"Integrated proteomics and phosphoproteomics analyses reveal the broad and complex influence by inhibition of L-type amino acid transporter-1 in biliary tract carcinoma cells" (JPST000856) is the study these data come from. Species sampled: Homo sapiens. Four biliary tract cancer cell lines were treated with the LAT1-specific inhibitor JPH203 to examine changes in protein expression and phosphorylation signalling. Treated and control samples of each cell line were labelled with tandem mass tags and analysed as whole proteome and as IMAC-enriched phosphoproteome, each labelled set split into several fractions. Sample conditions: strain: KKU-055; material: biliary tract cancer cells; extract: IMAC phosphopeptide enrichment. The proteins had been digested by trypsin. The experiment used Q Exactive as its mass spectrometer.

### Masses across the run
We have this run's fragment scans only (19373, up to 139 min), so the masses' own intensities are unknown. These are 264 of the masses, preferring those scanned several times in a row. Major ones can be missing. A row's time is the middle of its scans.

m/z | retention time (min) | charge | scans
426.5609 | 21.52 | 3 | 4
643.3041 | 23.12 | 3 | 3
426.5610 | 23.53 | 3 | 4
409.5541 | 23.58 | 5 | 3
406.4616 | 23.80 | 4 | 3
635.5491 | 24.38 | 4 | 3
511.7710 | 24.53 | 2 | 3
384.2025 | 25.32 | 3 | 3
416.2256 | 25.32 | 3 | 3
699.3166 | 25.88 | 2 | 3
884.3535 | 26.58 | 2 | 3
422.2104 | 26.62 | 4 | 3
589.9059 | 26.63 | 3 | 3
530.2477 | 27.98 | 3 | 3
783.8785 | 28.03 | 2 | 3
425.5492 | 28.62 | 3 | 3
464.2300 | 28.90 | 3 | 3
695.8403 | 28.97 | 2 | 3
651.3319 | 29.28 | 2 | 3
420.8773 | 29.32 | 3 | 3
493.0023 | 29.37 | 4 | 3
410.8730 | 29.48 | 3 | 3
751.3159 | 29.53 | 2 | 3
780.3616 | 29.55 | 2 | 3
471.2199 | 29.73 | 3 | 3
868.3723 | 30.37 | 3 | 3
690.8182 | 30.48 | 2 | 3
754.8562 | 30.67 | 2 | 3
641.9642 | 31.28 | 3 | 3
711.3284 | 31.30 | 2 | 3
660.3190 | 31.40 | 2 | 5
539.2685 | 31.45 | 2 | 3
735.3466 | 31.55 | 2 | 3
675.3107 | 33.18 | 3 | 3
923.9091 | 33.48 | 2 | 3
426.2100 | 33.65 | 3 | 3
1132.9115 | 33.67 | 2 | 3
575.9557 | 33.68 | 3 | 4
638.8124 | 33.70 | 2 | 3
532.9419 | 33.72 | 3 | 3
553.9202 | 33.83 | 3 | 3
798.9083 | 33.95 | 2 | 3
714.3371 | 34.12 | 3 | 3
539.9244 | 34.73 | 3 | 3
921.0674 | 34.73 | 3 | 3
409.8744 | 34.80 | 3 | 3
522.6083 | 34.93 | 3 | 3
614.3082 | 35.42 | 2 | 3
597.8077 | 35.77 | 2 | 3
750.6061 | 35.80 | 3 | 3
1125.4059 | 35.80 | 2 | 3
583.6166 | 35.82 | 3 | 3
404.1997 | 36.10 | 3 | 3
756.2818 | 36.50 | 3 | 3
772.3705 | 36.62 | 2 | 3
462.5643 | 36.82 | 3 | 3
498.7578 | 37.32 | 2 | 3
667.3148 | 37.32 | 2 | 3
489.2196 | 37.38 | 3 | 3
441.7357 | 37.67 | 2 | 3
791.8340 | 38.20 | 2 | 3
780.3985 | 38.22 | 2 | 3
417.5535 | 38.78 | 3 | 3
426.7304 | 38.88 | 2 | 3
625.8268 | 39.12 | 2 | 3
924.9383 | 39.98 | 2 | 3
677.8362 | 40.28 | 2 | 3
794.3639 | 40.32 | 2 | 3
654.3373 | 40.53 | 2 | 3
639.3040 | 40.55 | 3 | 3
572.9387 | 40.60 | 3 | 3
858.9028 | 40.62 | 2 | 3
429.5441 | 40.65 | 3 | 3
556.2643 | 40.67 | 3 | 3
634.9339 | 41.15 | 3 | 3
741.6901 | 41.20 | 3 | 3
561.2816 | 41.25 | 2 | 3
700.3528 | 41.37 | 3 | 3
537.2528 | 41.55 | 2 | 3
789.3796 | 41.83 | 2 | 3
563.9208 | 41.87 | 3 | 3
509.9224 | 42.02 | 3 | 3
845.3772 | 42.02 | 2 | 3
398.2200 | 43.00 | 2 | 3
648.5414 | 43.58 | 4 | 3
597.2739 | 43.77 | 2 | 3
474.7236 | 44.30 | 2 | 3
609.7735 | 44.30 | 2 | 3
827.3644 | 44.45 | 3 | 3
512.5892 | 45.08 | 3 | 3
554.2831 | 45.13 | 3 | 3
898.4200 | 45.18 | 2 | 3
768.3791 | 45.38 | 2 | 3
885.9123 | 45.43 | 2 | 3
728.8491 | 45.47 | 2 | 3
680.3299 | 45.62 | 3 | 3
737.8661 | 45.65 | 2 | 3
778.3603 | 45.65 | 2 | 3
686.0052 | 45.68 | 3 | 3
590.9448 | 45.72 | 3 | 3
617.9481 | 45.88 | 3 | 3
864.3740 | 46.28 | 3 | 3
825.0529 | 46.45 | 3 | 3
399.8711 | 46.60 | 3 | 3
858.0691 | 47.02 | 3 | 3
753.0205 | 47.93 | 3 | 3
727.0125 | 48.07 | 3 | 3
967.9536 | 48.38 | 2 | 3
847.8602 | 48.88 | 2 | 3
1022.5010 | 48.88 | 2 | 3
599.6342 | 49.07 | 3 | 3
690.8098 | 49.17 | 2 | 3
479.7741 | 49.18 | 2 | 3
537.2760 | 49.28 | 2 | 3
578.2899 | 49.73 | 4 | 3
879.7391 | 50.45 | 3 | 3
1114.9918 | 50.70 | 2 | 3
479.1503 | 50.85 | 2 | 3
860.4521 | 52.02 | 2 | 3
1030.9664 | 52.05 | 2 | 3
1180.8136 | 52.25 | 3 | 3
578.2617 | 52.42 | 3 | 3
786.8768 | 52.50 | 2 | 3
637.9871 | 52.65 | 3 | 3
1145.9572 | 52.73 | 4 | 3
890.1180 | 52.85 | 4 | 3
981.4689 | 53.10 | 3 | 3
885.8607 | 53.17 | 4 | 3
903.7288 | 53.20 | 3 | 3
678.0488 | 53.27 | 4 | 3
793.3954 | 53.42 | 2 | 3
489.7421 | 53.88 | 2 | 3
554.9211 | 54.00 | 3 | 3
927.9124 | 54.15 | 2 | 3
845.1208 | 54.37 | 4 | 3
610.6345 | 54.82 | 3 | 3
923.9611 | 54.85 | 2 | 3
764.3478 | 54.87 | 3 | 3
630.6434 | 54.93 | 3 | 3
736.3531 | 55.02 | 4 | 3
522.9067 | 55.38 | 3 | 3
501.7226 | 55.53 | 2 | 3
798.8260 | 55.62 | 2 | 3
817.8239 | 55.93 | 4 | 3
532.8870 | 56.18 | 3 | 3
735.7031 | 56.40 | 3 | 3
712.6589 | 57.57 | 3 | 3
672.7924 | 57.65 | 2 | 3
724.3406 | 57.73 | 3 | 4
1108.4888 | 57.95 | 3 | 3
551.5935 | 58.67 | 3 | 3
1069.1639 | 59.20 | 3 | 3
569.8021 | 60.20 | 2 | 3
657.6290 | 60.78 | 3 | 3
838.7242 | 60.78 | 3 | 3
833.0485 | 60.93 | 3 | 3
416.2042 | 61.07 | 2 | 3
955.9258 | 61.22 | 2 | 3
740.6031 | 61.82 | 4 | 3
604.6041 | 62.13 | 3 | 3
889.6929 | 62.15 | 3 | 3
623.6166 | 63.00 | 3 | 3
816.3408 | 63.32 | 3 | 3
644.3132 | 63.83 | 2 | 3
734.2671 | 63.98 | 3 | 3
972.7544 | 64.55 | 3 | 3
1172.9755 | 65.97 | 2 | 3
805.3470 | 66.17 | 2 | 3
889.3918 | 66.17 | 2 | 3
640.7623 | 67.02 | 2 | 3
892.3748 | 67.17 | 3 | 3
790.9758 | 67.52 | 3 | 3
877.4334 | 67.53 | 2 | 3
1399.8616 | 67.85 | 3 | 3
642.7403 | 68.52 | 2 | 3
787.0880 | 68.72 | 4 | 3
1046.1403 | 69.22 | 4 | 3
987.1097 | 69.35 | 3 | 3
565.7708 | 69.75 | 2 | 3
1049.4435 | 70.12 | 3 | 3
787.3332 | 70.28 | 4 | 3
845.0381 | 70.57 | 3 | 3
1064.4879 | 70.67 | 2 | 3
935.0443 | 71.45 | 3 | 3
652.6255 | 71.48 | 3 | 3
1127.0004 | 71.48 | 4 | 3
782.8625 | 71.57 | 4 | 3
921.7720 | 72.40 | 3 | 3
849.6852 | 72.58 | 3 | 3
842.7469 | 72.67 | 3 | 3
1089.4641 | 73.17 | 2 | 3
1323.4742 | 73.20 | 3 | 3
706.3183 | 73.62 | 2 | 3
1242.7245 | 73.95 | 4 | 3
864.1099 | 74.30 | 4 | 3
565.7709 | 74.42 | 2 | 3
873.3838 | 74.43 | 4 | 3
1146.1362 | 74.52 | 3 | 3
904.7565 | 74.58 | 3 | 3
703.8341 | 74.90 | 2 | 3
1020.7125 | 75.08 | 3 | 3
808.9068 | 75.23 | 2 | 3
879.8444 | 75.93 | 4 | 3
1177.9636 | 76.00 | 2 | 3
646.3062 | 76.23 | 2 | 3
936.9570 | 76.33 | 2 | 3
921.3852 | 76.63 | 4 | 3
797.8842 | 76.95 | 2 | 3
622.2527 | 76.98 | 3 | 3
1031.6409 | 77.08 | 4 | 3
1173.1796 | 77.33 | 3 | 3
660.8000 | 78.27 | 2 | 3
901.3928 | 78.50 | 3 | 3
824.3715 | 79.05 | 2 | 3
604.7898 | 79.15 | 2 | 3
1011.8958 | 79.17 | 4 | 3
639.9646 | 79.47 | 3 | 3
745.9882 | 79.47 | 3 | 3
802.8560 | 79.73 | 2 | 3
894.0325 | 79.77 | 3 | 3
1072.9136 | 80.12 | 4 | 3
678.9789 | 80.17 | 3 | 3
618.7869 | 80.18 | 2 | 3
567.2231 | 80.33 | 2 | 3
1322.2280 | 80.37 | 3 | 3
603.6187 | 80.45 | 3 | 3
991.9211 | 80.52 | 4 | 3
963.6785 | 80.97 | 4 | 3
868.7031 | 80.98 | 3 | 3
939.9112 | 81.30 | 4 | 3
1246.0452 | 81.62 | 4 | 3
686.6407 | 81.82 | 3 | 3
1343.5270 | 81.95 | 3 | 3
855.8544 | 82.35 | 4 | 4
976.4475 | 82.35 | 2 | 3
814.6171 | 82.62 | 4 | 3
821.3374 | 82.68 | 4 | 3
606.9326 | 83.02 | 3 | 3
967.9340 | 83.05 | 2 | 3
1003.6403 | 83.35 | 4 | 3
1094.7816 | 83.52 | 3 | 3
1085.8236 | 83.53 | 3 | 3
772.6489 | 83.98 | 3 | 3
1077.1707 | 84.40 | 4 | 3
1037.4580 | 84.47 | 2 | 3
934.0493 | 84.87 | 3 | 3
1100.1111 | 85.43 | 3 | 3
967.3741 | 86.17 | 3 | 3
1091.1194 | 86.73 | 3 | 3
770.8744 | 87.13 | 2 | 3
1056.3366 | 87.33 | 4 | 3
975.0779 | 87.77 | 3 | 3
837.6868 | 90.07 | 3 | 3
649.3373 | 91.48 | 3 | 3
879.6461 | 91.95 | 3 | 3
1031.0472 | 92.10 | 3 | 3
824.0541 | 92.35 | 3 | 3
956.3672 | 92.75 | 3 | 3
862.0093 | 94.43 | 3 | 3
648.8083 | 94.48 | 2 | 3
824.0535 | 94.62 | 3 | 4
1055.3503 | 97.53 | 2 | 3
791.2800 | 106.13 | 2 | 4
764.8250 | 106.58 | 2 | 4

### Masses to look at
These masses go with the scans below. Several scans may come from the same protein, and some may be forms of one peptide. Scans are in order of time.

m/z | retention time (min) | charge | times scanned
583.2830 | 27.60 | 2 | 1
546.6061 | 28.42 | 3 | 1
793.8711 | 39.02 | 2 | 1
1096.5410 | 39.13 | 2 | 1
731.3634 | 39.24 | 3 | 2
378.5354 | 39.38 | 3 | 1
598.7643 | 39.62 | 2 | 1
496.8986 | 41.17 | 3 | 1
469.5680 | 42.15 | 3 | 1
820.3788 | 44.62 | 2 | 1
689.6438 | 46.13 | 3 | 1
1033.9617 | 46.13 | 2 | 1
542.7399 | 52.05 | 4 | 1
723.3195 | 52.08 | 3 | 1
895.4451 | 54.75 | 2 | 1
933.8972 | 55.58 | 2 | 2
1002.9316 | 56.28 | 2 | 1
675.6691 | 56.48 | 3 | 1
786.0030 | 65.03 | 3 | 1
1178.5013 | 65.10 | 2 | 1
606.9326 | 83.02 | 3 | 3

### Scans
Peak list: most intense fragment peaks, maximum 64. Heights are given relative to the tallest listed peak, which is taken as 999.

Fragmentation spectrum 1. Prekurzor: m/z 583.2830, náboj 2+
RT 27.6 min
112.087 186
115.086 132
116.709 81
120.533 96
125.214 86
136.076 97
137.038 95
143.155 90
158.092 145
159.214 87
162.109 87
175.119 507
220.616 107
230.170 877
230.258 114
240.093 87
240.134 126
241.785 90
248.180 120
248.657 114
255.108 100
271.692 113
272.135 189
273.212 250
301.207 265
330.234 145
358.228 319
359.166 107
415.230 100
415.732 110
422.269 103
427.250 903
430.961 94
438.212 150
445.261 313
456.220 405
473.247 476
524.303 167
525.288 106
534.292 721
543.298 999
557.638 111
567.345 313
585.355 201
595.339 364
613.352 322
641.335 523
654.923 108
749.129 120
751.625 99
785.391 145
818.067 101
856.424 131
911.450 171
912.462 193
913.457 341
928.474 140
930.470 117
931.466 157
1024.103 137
What each peak is: 175.119 (y1), 473.247 (y4), 641.335 (y6), 301.207 (b1), 358.228 (b2), 158.092 (y1-NH3), 272.135 (y2-NH3), 359.166 (y3-NH3), 456.220 (y4-NH3), 427.250 (b3-H3PO4), 524.303 (b4-H3PO4), 595.339 (b5-H3PO4), 273.212 (a1), 330.234 (a2), 534.292 (p-H3PO4++), 112.087 (imm(R-NH3)), 230.170 (intact tag)
Best candidate: (+229.16)-AGS(+79.97)PAPSNR
Conf.: 98%

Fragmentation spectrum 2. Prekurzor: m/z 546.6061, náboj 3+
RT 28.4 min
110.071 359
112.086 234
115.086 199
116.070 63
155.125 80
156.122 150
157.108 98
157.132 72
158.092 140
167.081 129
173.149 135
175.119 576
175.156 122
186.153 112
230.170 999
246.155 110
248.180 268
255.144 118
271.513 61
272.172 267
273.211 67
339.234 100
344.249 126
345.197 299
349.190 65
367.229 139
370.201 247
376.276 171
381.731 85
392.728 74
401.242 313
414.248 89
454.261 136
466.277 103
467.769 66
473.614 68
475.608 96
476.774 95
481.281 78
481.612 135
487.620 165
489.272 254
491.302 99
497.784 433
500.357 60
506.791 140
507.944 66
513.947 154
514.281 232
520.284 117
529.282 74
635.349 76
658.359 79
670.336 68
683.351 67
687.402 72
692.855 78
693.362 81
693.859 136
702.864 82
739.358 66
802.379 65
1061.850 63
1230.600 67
What each peak is: 376.276 (y1), 491.302 (y2), 246.155 (y2++), 401.242 (y5++), 367.229 (b1), 454.261 (b2), 670.336 (b4), 687.402 (y4-NH3), 392.728 (y5-NH3++), 739.358 (b5-H3PO4), 339.234 (a1), 513.947 (p-H3PO4+++), 110.071 (imm(H)), 112.086 (imm(R-NH3)), 230.170 (intact tag), 514.281 (p-H3PO4+++ isotope)
Best candidate: (+229.16)-HSSES(+79.97)PGRDK(+229.16)
Conf.: 90%
Close rivals: (+229.16)-HSS(+79.97)ESPGRDK(+229.16), 5%
Positional isomers that this scan does not fully resolve.

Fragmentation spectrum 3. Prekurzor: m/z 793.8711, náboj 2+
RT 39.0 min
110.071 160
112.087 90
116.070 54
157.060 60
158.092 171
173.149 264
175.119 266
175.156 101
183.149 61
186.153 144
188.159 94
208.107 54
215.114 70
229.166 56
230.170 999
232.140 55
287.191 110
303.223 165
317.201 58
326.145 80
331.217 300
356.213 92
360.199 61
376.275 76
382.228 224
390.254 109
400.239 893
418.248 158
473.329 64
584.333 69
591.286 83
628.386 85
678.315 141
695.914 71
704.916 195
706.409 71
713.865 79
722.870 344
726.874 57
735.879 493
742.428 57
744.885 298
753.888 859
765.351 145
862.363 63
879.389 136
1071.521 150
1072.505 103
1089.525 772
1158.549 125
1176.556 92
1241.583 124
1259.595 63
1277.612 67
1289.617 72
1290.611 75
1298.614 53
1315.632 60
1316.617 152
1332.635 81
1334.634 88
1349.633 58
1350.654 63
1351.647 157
What each peak is: 175.119 (y1), 232.140 (y2), 360.199 (y3), 591.286 (y6), 678.315 (y7), 765.351 (y8), 879.389 (y9), 1089.525 (y11), 331.217 (b1), 158.092 (y1-NH3), 215.114 (y2-NH3), 862.363 (y9-NH3), 1071.521 (y11-H2O), 1072.505 (y11-NH3), 1158.549 (y12-H3PO4), 400.239 (b2-H3PO4), 303.223 (a1), 744.885 (p-H3PO4++), 112.087 (imm(R-NH3)), 230.170 (intact tag)
Best candidate: (+229.16)-TS(+79.97)PLNSSGSSQGR
Conf.: 95%

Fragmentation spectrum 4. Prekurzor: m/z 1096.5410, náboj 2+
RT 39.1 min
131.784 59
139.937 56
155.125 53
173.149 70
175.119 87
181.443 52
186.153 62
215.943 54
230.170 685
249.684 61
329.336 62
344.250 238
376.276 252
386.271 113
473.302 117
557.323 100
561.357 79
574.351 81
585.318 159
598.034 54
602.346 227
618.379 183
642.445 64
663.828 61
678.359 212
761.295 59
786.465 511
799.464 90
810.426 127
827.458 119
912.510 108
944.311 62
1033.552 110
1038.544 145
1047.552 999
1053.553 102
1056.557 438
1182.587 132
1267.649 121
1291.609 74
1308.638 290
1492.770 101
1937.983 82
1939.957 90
What each peak is: 376.276 (y1), 561.357 (y3), 618.379 (y4), 786.465 (y6), 386.271 (b1), 473.302 (b2), 602.346 (b3), 827.458 (b5), 1053.553 (b7), 1182.587 (b8), 912.510 (y8-H3PO4), 1267.649 (y11-H3PO4), 1492.770 (y13-H3PO4), 585.318 (b3-NH3), 810.426 (b5-NH3), 1308.638 (b10-H3PO4), 574.351 (a3), 799.464 (a5), 1047.552 (p-H3PO4++), 230.170 (intact tag)
Best candidate: (+229.16)-RSEPQPEEGS(+79.97)PAGGQK(+229.16)
Conf.: 99%

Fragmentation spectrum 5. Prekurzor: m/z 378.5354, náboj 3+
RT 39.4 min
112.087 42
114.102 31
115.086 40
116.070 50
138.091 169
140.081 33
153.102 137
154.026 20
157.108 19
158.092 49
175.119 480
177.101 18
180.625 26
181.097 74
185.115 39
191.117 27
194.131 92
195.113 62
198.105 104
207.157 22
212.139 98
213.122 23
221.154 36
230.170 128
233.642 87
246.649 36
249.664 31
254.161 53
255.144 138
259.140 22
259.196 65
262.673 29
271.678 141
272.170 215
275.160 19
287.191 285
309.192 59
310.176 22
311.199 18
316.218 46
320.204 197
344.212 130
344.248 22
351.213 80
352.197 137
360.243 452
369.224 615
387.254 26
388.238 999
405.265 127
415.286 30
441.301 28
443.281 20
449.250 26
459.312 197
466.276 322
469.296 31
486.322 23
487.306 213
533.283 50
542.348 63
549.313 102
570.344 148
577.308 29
What each peak is: 175.119 (y1), 272.170 (y2), 369.224 (y3), 185.115 (y3++), 466.276 (y4), 233.642 (y4++), 287.191 (b1), 388.238 (b2), 487.306 (b3), 157.108 (y1-H2O), 158.092 (y1-NH3), 254.161 (y2-H2O), 255.144 (y2-NH3), 351.213 (y3-H2O), 352.197 (y3-NH3), 449.250 (y4-NH3), 549.313 (y5-H3PO4), 275.160 (y5-H3PO4++), 469.296 (b3-H2O), 570.344 (b4-H3PO4), 259.196 (a1), 360.243 (a2), 459.312 (a3), 195.113 (internal-PP), 112.087 (imm(R-NH3)), 230.170 (intact tag)
Best candidate: (+229.16)-GTVT(+79.97)PPPR
Conf.: 99%

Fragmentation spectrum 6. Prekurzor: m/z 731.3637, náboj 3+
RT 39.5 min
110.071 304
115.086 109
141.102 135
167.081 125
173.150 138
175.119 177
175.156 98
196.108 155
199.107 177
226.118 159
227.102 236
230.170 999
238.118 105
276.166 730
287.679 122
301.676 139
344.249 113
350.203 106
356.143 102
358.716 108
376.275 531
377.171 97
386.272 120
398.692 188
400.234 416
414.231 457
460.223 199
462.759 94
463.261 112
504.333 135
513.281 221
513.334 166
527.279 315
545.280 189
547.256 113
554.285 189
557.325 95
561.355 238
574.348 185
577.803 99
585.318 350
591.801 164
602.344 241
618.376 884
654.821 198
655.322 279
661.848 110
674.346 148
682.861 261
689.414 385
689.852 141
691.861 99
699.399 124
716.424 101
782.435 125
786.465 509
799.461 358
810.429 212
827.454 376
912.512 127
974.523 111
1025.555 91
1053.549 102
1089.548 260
The same neutral mass as scan 4, in a different charge state and at about the same time. Shared peaks include scan 4's b1, b3, b5, b7, y1, y3, y4 and y6.
What each peak is: 376.275 (y1), 504.333 (y2), 561.355 (y3), 618.376 (y4), 689.414 (y5), 786.465 (y6), 386.272 (b1), 602.344 (b3), 301.676 (b3++), 699.399 (b4), 350.203 (b4++), 827.454 (b5), 414.231 (b5++), 462.759 (b6++), 1053.549 (b7), 527.279 (b7++), 591.801 (b8++), 912.512 (y8-H3PO4), 585.318 (b3-NH3), 810.429 (b5-NH3), 654.821 (b10-H3PO4++), 574.348 (a3), 799.461 (a5), 1025.555 (a7), 199.107 (internal-EP-CO), 226.118 (internal-PQ), 227.102 (internal-EP), 356.143 (internal-PEE), 230.170 (intact tag), 655.322 (b10-H3PO4++ isotope)
Best candidate: (+229.16)-RSEPQPEEGS(+79.97)PAGGQK(+229.16)
Conf.: 99%

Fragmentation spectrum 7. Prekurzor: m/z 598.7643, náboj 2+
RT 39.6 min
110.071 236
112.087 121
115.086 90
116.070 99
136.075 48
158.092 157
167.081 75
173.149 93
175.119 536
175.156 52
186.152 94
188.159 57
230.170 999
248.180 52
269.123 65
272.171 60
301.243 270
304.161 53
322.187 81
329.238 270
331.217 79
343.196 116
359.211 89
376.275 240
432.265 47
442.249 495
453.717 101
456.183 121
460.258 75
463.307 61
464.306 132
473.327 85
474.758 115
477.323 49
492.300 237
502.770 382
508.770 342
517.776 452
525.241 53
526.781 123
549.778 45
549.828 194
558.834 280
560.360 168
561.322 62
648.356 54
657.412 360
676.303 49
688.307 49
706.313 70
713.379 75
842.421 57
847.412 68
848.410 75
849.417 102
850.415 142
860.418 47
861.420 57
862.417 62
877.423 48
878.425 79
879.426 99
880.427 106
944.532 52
What each peak is: 175.119 (y1), 304.161 (y2), 329.238 (b1), 492.300 (b2), 158.092 (y1-NH3), 561.322 (b3-H3PO4), 648.356 (b4-H3PO4), 301.243 (a1), 464.306 (a2), 549.778 (p-H3PO4++), 112.087 (imm(R-NH3)), 136.075 (imm(Y)), 230.170 (intact tag)
Best candidate: (+229.16)-VYS(+79.97)SM(+15.99)ER
Conf.: 80%
Close rivals: (+229.16)-VYSS(+79.97)M(+15.99)ER, 20%
Positional isomers that this scan does not fully resolve.

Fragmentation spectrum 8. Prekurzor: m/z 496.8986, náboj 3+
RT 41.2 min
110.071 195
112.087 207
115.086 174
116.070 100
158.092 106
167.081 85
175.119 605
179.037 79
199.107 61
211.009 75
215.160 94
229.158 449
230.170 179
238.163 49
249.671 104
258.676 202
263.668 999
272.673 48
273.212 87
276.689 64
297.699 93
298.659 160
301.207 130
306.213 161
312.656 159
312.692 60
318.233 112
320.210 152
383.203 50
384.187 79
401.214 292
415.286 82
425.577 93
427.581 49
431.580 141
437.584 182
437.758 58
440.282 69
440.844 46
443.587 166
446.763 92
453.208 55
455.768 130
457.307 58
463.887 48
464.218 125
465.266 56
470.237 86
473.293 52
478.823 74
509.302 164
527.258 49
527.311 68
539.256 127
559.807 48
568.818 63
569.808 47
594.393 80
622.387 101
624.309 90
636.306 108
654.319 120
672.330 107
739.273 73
What each peak is: 175.119 (y1), 401.214 (y3), 301.207 (b1), 457.307 (b2), 229.158 (b2++), 624.309 (b3), 312.656 (b3++), 158.092 (y1-NH3), 383.203 (y3-H2O), 384.187 (y3-NH3), 470.237 (y4-H3PO4), 654.319 (y6-H3PO4), 440.282 (b2-NH3), 263.668 (b3-H3PO4++), 320.210 (b4-H3PO4++), 273.212 (a1), 112.087 (imm(R-NH3)), 230.170 (intact tag)
Best candidate: (+229.16)-ARS(+79.97)LPSS(+79.97)PER
Conf.: 95%
Close rivals: (+229.16)-ARS(+79.97)LPS(+79.97)SPER, 5%
Positional isomers that this scan does not fully resolve.

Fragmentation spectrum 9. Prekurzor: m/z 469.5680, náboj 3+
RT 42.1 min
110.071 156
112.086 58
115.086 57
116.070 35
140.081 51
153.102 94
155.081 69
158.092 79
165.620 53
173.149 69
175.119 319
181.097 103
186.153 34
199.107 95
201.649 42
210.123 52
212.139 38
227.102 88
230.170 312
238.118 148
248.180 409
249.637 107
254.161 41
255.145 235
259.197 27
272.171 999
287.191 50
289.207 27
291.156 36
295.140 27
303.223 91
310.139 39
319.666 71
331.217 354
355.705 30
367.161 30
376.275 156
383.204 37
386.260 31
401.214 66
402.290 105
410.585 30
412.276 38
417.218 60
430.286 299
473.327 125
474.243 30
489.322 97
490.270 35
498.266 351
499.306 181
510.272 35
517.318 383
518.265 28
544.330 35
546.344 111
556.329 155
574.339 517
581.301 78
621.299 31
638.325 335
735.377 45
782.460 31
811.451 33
What each peak is: 175.119 (y1), 272.171 (y2), 401.214 (y3), 498.266 (y4), 249.637 (y4++), 331.217 (b1), 430.286 (b2), 517.318 (b3), 574.339 (b4), 158.092 (y1-NH3), 254.161 (y2-H2O), 255.145 (y2-NH3), 383.204 (y3-H2O), 581.301 (y5-H3PO4), 291.156 (y5-H3PO4++), 638.325 (y6-H3PO4), 319.666 (y6-H3PO4++), 735.377 (y7-H3PO4), 412.276 (b2-H2O), 499.306 (b3-H2O), 556.329 (b4-H2O), 811.451 (b7-H3PO4), 303.223 (a1), 402.290 (a2), 489.322 (a3), 546.344 (a4), 155.081 (internal-GP), 199.107 (internal-PE-CO), 227.102 (internal-PE), 112.086 (imm(R-NH3)), 230.170 (intact tag)
Best candidate: (+229.16)-TVSGPGT(+79.97)PEPR
Conf.: 99%

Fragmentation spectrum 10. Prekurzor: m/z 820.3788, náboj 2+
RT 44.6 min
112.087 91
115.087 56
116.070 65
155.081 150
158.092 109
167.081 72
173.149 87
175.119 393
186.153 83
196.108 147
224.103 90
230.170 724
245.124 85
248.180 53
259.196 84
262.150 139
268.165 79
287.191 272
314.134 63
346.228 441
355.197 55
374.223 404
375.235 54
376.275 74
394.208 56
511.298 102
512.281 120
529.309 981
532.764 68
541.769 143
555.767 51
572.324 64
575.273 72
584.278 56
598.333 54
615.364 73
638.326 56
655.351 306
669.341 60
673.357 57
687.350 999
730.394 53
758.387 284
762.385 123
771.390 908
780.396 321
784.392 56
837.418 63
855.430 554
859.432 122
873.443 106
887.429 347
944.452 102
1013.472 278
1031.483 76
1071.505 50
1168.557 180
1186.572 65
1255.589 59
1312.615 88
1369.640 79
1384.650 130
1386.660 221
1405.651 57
What each peak is: 175.119 (y1), 262.150 (y2), 375.235 (y3), 529.309 (y5), 287.191 (b1), 374.223 (b2), 572.324 (b4), 687.350 (b5), 758.387 (b6), 887.429 (b7), 944.452 (b8), 158.092 (y1-NH3), 245.124 (y2-NH3), 511.298 (y5-H2O), 512.281 (y5-NH3), 598.333 (y6-H3PO4), 655.351 (y7-H3PO4), 784.392 (y8-H3PO4), 855.430 (y9-H3PO4), 1071.505 (y11-H3PO4), 1168.557 (y12-H3PO4), 1255.589 (y13-H3PO4), 669.341 (b5-H2O), 1013.472 (b9-H3PO4), 259.196 (a1), 346.228 (a2), 730.394 (a6), 859.432 (a7), 771.390 (p-H3PO4++), 155.081 (internal-PG), 268.165 (internal-PGL), 314.134 (internal-PTD), 355.197 (internal-PGLS), 112.087 (imm(R-NH3)), 230.170 (intact tag)
Best candidate: (+229.16)-GSPTDAEGS(+79.97)PGLSR
Conf.: 99%

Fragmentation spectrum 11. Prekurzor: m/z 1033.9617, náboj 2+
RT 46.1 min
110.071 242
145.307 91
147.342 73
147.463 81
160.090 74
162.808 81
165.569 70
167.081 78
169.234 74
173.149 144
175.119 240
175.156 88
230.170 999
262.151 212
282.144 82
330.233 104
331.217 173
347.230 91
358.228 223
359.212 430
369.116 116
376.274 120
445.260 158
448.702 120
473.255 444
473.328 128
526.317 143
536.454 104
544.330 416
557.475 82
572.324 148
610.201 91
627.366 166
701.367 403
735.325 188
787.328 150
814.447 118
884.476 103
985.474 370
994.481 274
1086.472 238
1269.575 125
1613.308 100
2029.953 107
What each peak is: 175.119 (y1), 787.328 (y7), 1086.472 (y10), 359.212 (b1), 473.255 (b2), 572.324 (b3), 701.367 (b4), 814.447 (b5), 331.217 (a1), 445.260 (a2), 544.330 (a3), 110.071 (imm(H)), 230.170 (intact tag)
Best candidate: (+229.16)-ENVELS(+79.97)PTTGHC(+57.02)NSGR
Conf.: 98%

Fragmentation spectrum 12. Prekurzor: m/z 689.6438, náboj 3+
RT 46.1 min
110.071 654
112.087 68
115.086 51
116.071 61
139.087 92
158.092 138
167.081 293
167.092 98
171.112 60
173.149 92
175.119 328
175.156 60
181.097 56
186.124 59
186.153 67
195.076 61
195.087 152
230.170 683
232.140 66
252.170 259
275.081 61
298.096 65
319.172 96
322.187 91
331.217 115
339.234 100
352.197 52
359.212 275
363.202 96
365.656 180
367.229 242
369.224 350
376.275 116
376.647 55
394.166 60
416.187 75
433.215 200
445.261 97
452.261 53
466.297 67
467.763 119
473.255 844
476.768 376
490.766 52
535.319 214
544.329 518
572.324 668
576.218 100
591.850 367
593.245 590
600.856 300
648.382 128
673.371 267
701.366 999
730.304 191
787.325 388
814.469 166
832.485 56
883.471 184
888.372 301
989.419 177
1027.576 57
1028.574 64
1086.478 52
The same neutral mass as scan 11, in a different charge state and at about the same time. The peaks in common include scan 11's b1, b2, b3, b4, y1, y7 and y10.
What each peak is: 175.119 (y1), 232.140 (y2), 319.172 (y3), 433.215 (y4), 593.245 (y5), 730.304 (y6), 365.656 (y6++), 787.325 (y7), 394.166 (y7++), 888.372 (y8), 989.419 (y9), 1086.478 (y10), 359.212 (b1), 473.255 (b2), 572.324 (b3), 701.366 (b4), 158.092 (y1-NH3), 416.187 (y4-NH3), 576.218 (y5-NH3), 883.471 (b6-H3PO4), 331.217 (a1), 445.261 (a2), 544.329 (a3), 673.371 (a4), 167.092 (internal-GH-CO), 195.087 (internal-GH), 275.081 (internal-C(+57.02)N), 298.096 (internal-HC(+57.02)), 110.071 (imm(H)), 112.087 (imm(R-NH3)), 230.170 (intact tag)
Best candidate: (+229.16)-ENVELS(+79.97)PTTGHC(+57.02)NSGR
Conf.: 99%

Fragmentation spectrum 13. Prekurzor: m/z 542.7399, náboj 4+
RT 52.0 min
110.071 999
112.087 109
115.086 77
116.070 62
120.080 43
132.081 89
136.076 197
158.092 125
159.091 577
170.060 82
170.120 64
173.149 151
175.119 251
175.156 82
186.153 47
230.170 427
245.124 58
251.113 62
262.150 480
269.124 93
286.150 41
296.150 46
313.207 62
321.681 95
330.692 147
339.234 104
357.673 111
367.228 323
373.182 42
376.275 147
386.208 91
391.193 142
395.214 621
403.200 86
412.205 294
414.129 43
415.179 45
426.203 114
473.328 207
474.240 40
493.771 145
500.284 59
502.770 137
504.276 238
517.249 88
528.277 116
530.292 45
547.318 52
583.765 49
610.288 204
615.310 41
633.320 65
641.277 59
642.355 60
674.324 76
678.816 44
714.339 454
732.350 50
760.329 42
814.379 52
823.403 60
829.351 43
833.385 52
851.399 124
What each peak is: 175.119 (y1), 262.150 (y2), 391.193 (y3), 504.276 (y4), 330.692 (y5++), 395.214 (y6++), 517.249 (y8++), 610.288 (y9++), 678.816 (y10++), 367.228 (b1), 530.292 (b2), 158.092 (y1-NH3), 245.124 (y2-NH3), 373.182 (y3-H2O), 386.208 (y6-H2O++), 714.339 (b4-H3PO4), 357.673 (b4-H3PO4++), 851.399 (b5-H3PO4), 426.203 (b5-H3PO4++), 583.765 (b7-H3PO4++), 641.277 (b8-H3PO4++), 339.234 (a1), 286.150 (internal-ER), 528.277 (internal-ERLE), 110.071 (imm(H)), 112.087 (imm(R-NH3)), 136.076 (imm(Y)), 159.091 (imm(W)), 230.170 (intact tag)
Best candidate: (+229.16)-HYS(+79.97)DHWEDERLESR
Conf.: 99%

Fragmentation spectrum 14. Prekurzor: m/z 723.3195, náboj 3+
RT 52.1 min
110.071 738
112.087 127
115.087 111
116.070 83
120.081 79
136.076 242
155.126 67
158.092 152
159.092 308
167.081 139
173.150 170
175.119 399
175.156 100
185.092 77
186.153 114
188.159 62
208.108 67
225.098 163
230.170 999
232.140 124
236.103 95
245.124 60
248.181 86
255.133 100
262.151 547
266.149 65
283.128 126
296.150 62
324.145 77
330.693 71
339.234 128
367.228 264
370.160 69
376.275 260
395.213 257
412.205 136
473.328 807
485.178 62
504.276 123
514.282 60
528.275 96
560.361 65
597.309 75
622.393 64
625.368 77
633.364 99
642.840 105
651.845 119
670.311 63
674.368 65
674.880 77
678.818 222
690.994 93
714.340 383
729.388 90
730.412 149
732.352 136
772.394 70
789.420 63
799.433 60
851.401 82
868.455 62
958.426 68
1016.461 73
The same neutral mass as scan 13, in a different charge state and at about the same time. The peaks in common include that scan's b1, y1, y2, y4, y5++, y6++ and y10++.
What each peak is: 175.119 (y1), 262.151 (y2), 504.276 (y4), 330.693 (y5++), 789.420 (y6), 395.213 (y6++), 678.818 (y10++), 367.228 (b1), 158.092 (y1-NH3), 245.124 (y2-NH3), 772.394 (y6-NH3), 1016.461 (y8-NH3), 670.311 (y10-NH3++), 714.340 (b4-H3PO4), 851.401 (b5-H3PO4), 339.234 (a1), 296.150 (internal-HW-CO), 324.145 (internal-HW), 528.275 (internal-ERLE), 110.071 (imm(H)), 112.087 (imm(R-NH3)), 136.076 (imm(Y)), 159.092 (imm(W)), 230.170 (intact tag)
Best candidate: (+229.16)-HYS(+79.97)DHWEDERLESR
Conf.: 99%

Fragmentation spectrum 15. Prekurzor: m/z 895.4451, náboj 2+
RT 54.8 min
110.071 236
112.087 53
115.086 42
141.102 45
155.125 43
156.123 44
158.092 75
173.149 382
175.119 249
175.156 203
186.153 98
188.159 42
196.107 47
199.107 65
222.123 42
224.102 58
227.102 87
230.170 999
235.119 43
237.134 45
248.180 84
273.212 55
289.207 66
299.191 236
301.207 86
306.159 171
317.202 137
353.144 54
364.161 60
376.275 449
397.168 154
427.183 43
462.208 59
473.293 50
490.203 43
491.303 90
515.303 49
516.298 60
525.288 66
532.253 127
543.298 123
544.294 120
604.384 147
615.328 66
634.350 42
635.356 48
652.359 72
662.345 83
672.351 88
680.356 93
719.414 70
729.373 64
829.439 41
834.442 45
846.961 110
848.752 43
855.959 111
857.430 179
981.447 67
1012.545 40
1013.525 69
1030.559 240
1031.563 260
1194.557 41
What each peak is: 376.275 (y1), 491.303 (y2), 604.384 (y3), 719.414 (y4), 834.442 (y5), 1030.559 (y7), 397.168 (b1), 473.293 (y2-H2O), 1012.545 (y7-H2O), 525.288 (b3-H3PO4), 662.345 (b4-H3PO4), 364.161 (internal-PEH), 427.183 (internal-PVDD), 110.071 (imm(H)), 230.170 (intact tag), 1031.563 (y7 isotope)
Best candidate: (+229.16)-S(+79.97)PEHPVDDIDK(+229.16)
Conf.: 99%

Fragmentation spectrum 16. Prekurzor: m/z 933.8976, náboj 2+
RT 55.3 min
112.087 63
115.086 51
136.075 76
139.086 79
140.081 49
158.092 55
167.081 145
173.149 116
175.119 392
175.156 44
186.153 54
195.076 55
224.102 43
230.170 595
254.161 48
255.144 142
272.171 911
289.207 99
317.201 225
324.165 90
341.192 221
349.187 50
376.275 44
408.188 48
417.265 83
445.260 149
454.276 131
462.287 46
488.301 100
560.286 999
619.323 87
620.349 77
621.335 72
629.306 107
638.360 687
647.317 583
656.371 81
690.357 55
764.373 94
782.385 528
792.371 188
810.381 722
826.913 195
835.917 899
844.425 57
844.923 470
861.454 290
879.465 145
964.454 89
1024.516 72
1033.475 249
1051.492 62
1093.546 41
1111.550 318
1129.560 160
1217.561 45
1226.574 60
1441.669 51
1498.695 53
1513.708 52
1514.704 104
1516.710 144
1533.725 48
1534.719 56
What each peak is: 175.119 (y1), 272.171 (y2), 317.201 (b1), 445.260 (b2), 560.286 (b3), 647.317 (b4), 810.381 (b5), 964.454 (b7), 158.092 (y1-NH3), 254.161 (y2-H2O), 255.144 (y2-NH3), 341.192 (y3-H3PO4), 454.276 (y4-H3PO4), 638.360 (y6-H3PO4), 629.306 (b4-H2O), 792.371 (b5-H2O), 1033.475 (b8-H3PO4), 1217.561 (b10-H3PO4), 289.207 (a1), 417.265 (a2), 619.323 (a4), 782.385 (a5), 112.087 (imm(R-NH3)), 136.075 (imm(Y)), 230.170 (intact tag)
Best candidate: (+229.16)-SQDSYPGS(+79.97)PSLS(+79.97)PR
Conf.: 90%
Close rivals: (+229.16)-SQDSYPGSPS(+79.97)LS(+79.97)PR, 5%
Positional isomers that this scan does not fully resolve.

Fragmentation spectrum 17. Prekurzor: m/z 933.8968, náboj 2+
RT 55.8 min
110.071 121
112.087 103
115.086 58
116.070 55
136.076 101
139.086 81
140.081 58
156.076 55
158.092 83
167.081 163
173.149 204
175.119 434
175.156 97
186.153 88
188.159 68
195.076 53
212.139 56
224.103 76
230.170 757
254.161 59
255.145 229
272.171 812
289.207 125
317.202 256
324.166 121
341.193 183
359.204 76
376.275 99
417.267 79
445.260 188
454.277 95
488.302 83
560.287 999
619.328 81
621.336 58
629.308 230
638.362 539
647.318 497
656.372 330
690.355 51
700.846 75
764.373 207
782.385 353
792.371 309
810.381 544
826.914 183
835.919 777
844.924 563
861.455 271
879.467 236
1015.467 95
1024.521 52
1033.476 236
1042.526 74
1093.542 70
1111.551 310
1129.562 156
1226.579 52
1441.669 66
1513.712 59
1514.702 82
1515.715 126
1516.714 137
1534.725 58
Same precursor as scan 16. The peaks in common include that scan's b1, b2, b3, b4, b5, y1 and y2.
What each peak is: 175.119 (y1), 272.171 (y2), 317.202 (b1), 445.260 (b2), 560.287 (b3), 647.318 (b4), 810.381 (b5), 158.092 (y1-NH3), 254.161 (y2-H2O), 255.145 (y2-NH3), 341.193 (y3-H3PO4), 454.277 (y4-H3PO4), 638.362 (y6-H3PO4), 629.308 (b4-H2O), 792.371 (b5-H2O), 1033.476 (b8-H3PO4), 289.207 (a1), 417.267 (a2), 619.328 (a4), 782.385 (a5), 112.087 (imm(R-NH3)), 136.076 (imm(Y)), 230.170 (intact tag)
Best candidate: (+229.16)-SQDSYPGS(+79.97)PSLS(+79.97)PR
Conf.: 90%

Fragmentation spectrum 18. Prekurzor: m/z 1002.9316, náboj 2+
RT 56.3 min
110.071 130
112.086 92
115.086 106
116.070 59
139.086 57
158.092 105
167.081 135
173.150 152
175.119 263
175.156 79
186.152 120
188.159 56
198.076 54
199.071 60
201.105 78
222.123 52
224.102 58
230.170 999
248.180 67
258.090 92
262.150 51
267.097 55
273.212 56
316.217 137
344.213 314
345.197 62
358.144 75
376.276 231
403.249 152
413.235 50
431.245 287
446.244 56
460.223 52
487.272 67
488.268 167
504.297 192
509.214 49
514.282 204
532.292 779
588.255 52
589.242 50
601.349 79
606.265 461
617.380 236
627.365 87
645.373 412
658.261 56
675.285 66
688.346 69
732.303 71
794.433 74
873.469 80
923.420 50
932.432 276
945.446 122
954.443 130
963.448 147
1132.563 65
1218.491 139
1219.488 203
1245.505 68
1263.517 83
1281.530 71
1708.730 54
What each peak is: 175.119 (y1), 262.150 (y2), 509.214 (y4), 606.265 (y5), 344.213 (b1), 431.245 (b2), 532.292 (b3), 645.373 (b4), 873.469 (b6), 158.092 (y1-NH3), 588.255 (y5-H2O), 589.242 (y5-NH3), 675.285 (y6-H3PO4), 413.235 (b2-H2O), 514.282 (b3-H2O), 627.365 (b4-H2O), 316.217 (a1), 403.249 (a2), 504.297 (a3), 617.380 (a4), 258.090 (internal-PC(+57.02)), 358.144 (internal-PME), 112.086 (imm(R-NH3)), 230.170 (intact tag)
Best candidate: (+229.16)-NSTLPMEETS(+79.97)PC(+57.02)SSR
Conf.: 98%

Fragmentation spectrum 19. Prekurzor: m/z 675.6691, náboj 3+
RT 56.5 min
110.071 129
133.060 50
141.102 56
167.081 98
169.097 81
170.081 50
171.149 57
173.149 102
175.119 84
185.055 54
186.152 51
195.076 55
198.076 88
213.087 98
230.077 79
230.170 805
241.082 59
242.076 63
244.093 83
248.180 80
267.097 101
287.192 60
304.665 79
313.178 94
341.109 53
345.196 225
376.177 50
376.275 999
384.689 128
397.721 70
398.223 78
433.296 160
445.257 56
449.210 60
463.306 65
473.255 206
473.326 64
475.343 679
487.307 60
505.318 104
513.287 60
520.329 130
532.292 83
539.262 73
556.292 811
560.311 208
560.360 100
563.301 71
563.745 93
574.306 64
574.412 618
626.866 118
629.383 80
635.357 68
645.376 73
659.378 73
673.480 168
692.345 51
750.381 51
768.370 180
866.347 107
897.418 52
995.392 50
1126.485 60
What each peak is: 376.275 (y1), 475.343 (y2), 574.412 (y3), 673.480 (y4), 345.196 (b1), 473.255 (b2), 866.347 (b5), 995.392 (b6), 556.292 (b3-H3PO4), 768.370 (b5-H3PO4), 897.418 (b6-H3PO4), 1126.485 (b8-H3PO4), 445.257 (a2), 213.087 (internal-PD), 230.077 (internal-ND), 244.093 (internal-EN), 230.170 (intact tag)
Best candidate: (+229.16)-DQT(+79.97)PDENDQVVVK(+229.16)
Conf.: 99%

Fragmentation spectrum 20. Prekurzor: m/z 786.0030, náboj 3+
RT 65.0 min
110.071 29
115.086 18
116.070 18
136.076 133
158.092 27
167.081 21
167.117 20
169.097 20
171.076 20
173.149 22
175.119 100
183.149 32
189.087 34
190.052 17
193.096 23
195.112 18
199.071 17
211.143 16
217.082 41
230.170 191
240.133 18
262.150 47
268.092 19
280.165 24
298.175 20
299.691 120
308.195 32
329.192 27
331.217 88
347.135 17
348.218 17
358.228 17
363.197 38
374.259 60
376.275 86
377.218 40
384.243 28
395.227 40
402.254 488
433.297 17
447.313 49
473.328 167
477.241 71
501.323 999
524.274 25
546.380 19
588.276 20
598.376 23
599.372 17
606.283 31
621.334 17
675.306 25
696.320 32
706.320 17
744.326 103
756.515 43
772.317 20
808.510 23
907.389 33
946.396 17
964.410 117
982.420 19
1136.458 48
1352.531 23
What each peak is: 175.119 (y1), 262.150 (y2), 363.197 (y3), 477.241 (y4), 606.283 (y5), 331.217 (b1), 402.254 (b2), 501.323 (b3), 598.376 (b4), 808.510 (b6), 158.092 (y1-NH3), 588.276 (y5-H2O), 675.306 (y6-H3PO4), 982.420 (y9-H3PO4), 964.410 (y18-H3PO4++), 384.243 (b2-H2O), 374.259 (a2), 473.328 (a3), 167.117 (internal-PP-CO), 171.076 (internal-TS-H2O), 183.149 (internal-PL-CO), 189.087 (internal-TS), 195.112 (internal-PP), 211.143 (internal-PL), 308.195 (internal-PPL), 136.076 (imm(Y)), 230.170 (intact tag)
Best candidate: (+229.16)-TAVPPLS(+79.97)EGDGYSS(+79.97)ENTSR
Conf.: 65%
Close rivals: (+229.16)-TAVPPLS(+79.97)EGDGYS(+79.97)SENTSR, 20%
Positional isomers that this scan does not fully resolve.

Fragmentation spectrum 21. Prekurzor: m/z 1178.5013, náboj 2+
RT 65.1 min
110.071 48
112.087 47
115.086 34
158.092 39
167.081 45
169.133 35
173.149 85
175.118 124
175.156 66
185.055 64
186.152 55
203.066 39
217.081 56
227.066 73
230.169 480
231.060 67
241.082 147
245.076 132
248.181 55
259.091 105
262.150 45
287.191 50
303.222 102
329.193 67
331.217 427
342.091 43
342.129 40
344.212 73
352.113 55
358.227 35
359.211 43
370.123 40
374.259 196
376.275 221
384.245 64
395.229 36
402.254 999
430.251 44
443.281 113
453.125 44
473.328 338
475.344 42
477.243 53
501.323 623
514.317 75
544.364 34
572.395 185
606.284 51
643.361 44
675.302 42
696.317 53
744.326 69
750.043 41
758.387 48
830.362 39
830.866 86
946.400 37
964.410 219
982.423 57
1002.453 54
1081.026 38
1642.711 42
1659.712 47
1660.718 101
What each peak is: 175.118 (y1), 262.150 (y2), 477.243 (y4), 606.284 (y5), 331.217 (b1), 402.254 (b2), 501.323 (b3), 158.092 (y1-NH3), 675.302 (y6-H3PO4), 982.423 (y9-H3PO4), 964.410 (y18-H3PO4++), 384.245 (b2-H2O), 303.222 (a1), 374.259 (a2), 473.328 (a3), 112.087 (imm(R-NH3)), 230.169 (intact tag)
Best candidate: (+229.16)-TAVPPLS(+79.97)EGDGYSS(+79.97)ENTSR
Conf.: 90%
Close rivals: (+229.16)-TAVPPLS(+79.97)EGDGYS(+79.97)SENTSR, 10%
Positional isomers that this scan does not fully resolve.

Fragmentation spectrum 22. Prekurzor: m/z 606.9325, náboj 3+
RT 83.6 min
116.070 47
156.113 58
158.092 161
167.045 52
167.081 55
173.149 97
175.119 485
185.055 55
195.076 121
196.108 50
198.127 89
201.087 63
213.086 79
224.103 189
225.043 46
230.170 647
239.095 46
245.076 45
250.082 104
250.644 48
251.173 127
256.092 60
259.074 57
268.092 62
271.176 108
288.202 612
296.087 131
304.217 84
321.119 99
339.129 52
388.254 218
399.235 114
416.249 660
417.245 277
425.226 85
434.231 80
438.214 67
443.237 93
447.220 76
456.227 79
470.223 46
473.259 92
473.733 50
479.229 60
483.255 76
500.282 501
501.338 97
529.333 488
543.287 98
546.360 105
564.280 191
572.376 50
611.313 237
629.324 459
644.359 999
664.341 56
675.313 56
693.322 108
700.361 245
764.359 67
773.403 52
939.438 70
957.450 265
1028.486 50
What each peak is: 175.119 (y1), 288.202 (y2), 417.245 (y3), 564.280 (y4), 693.322 (y5), 764.359 (y6), 416.249 (b1), 529.333 (b2), 644.359 (b3), 773.403 (b4), 158.092 (y1-NH3), 271.176 (y2-NH3), 399.235 (y3-H2O), 500.282 (y4-CH4SO), 629.324 (y5-CH4SO), 675.313 (y5-H2O), 700.361 (y6-CH4SO), 957.450 (b6-H3PO4), 1028.486 (b7-H3PO4), 388.254 (a1), 501.338 (a2), 201.087 (internal-AE), 245.076 (internal-DE), 230.170 (intact tag)
Best candidate: (+229.16)-WLDES(+79.97)DAEM(+15.99)ELR
Conf.: 99%

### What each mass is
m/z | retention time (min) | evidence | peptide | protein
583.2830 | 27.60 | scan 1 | (+229.16)-AGS(+79.97)PAPSNR | SETD2
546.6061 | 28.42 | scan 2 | (+229.16)-HSSES(+79.97)PGRDK(+229.16) (site uncertain) | ABL1
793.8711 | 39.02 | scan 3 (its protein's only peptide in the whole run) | (+229.16)-TS(+79.97)PLNSSGSSQGR | PAPOLA (rests on one peptide)
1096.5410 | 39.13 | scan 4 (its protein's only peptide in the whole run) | (+229.16)-RSEPQPEEGS(+79.97)PAGGQK(+229.16) | DNMT3A (rests on one peptide)
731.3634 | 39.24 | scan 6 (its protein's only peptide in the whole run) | (+229.16)-RSEPQPEEGS(+79.97)PAGGQK(+229.16) | DNMT3A (rests on one peptide)
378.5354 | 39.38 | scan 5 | (+229.16)-GTVT(+79.97)PPPR | ABL1
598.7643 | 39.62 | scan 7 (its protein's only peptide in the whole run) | (+229.16)-VYS(+79.97)SM(+15.99)ER (site uncertain) | MAST2 (rests on one peptide)
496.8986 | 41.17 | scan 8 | (+229.16)-ARS(+79.97)LPSS(+79.97)PER (site uncertain) | PPP1R3D
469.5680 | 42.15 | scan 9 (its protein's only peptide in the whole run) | (+229.16)-TVSGPGT(+79.97)PEPR | UNC45A (rests on one peptide)
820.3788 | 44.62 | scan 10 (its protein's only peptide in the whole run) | (+229.16)-GSPTDAEGS(+79.97)PGLSR | ARHGEF40 (rests on one peptide)
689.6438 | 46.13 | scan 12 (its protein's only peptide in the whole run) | (+229.16)-ENVELS(+79.97)PTTGHC(+57.02)NSGR | NF1 (rests on one peptide)
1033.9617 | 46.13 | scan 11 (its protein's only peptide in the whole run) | (+229.16)-ENVELS(+79.97)PTTGHC(+57.02)NSGR | NF1 (rests on one peptide)
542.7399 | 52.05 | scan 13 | (+229.16)-HYS(+79.97)DHWEDERLESR | SETD2
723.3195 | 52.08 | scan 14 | (+229.16)-HYS(+79.97)DHWEDERLESR | SETD2
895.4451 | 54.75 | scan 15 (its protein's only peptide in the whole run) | (+229.16)-S(+79.97)PEHPVDDIDK(+229.16) | BLTP2 (rests on one peptide)
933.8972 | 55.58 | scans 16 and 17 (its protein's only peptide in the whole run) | (+229.16)-SQDSYPGS(+79.97)PSLS(+79.97)PR | RANBP10 (rests on one peptide)
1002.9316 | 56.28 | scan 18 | (+229.16)-NSTLPMEETS(+79.97)PC(+57.02)SSR | SETD2
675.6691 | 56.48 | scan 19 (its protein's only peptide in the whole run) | (+229.16)-DQT(+79.97)PDENDQVVVK(+229.16) | IGF2BP3 (rests on one peptide)
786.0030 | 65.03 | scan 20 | (+229.16)-TAVPPLS(+79.97)EGDGYSS(+79.97)ENTSR (site uncertain) | SETD2
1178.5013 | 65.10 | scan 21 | (+229.16)-TAVPPLS(+79.97)EGDGYSS(+79.97)ENTSR (site uncertain) | SETD2
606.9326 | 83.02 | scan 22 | (+229.16)-WLDES(+79.97)DAEM(+15.99)ELR | HACD3

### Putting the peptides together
- Scans 1, 13, 14, 18, 20 and 21: 4 peptides of Histone-lysine N-methyltransferase SETD2 (SETD2, Q9BYW2). These scans cover residues 612-620, 1075-1089, 1096-1109 and 1832-1850 of its 2564 residues.
- Scans 2 and 5: 2 peptides of Tyrosine-protein kinase ABL1 (ABL1, P00519). These scans cover residues 778-785 and 880-889 of its 1130 residues.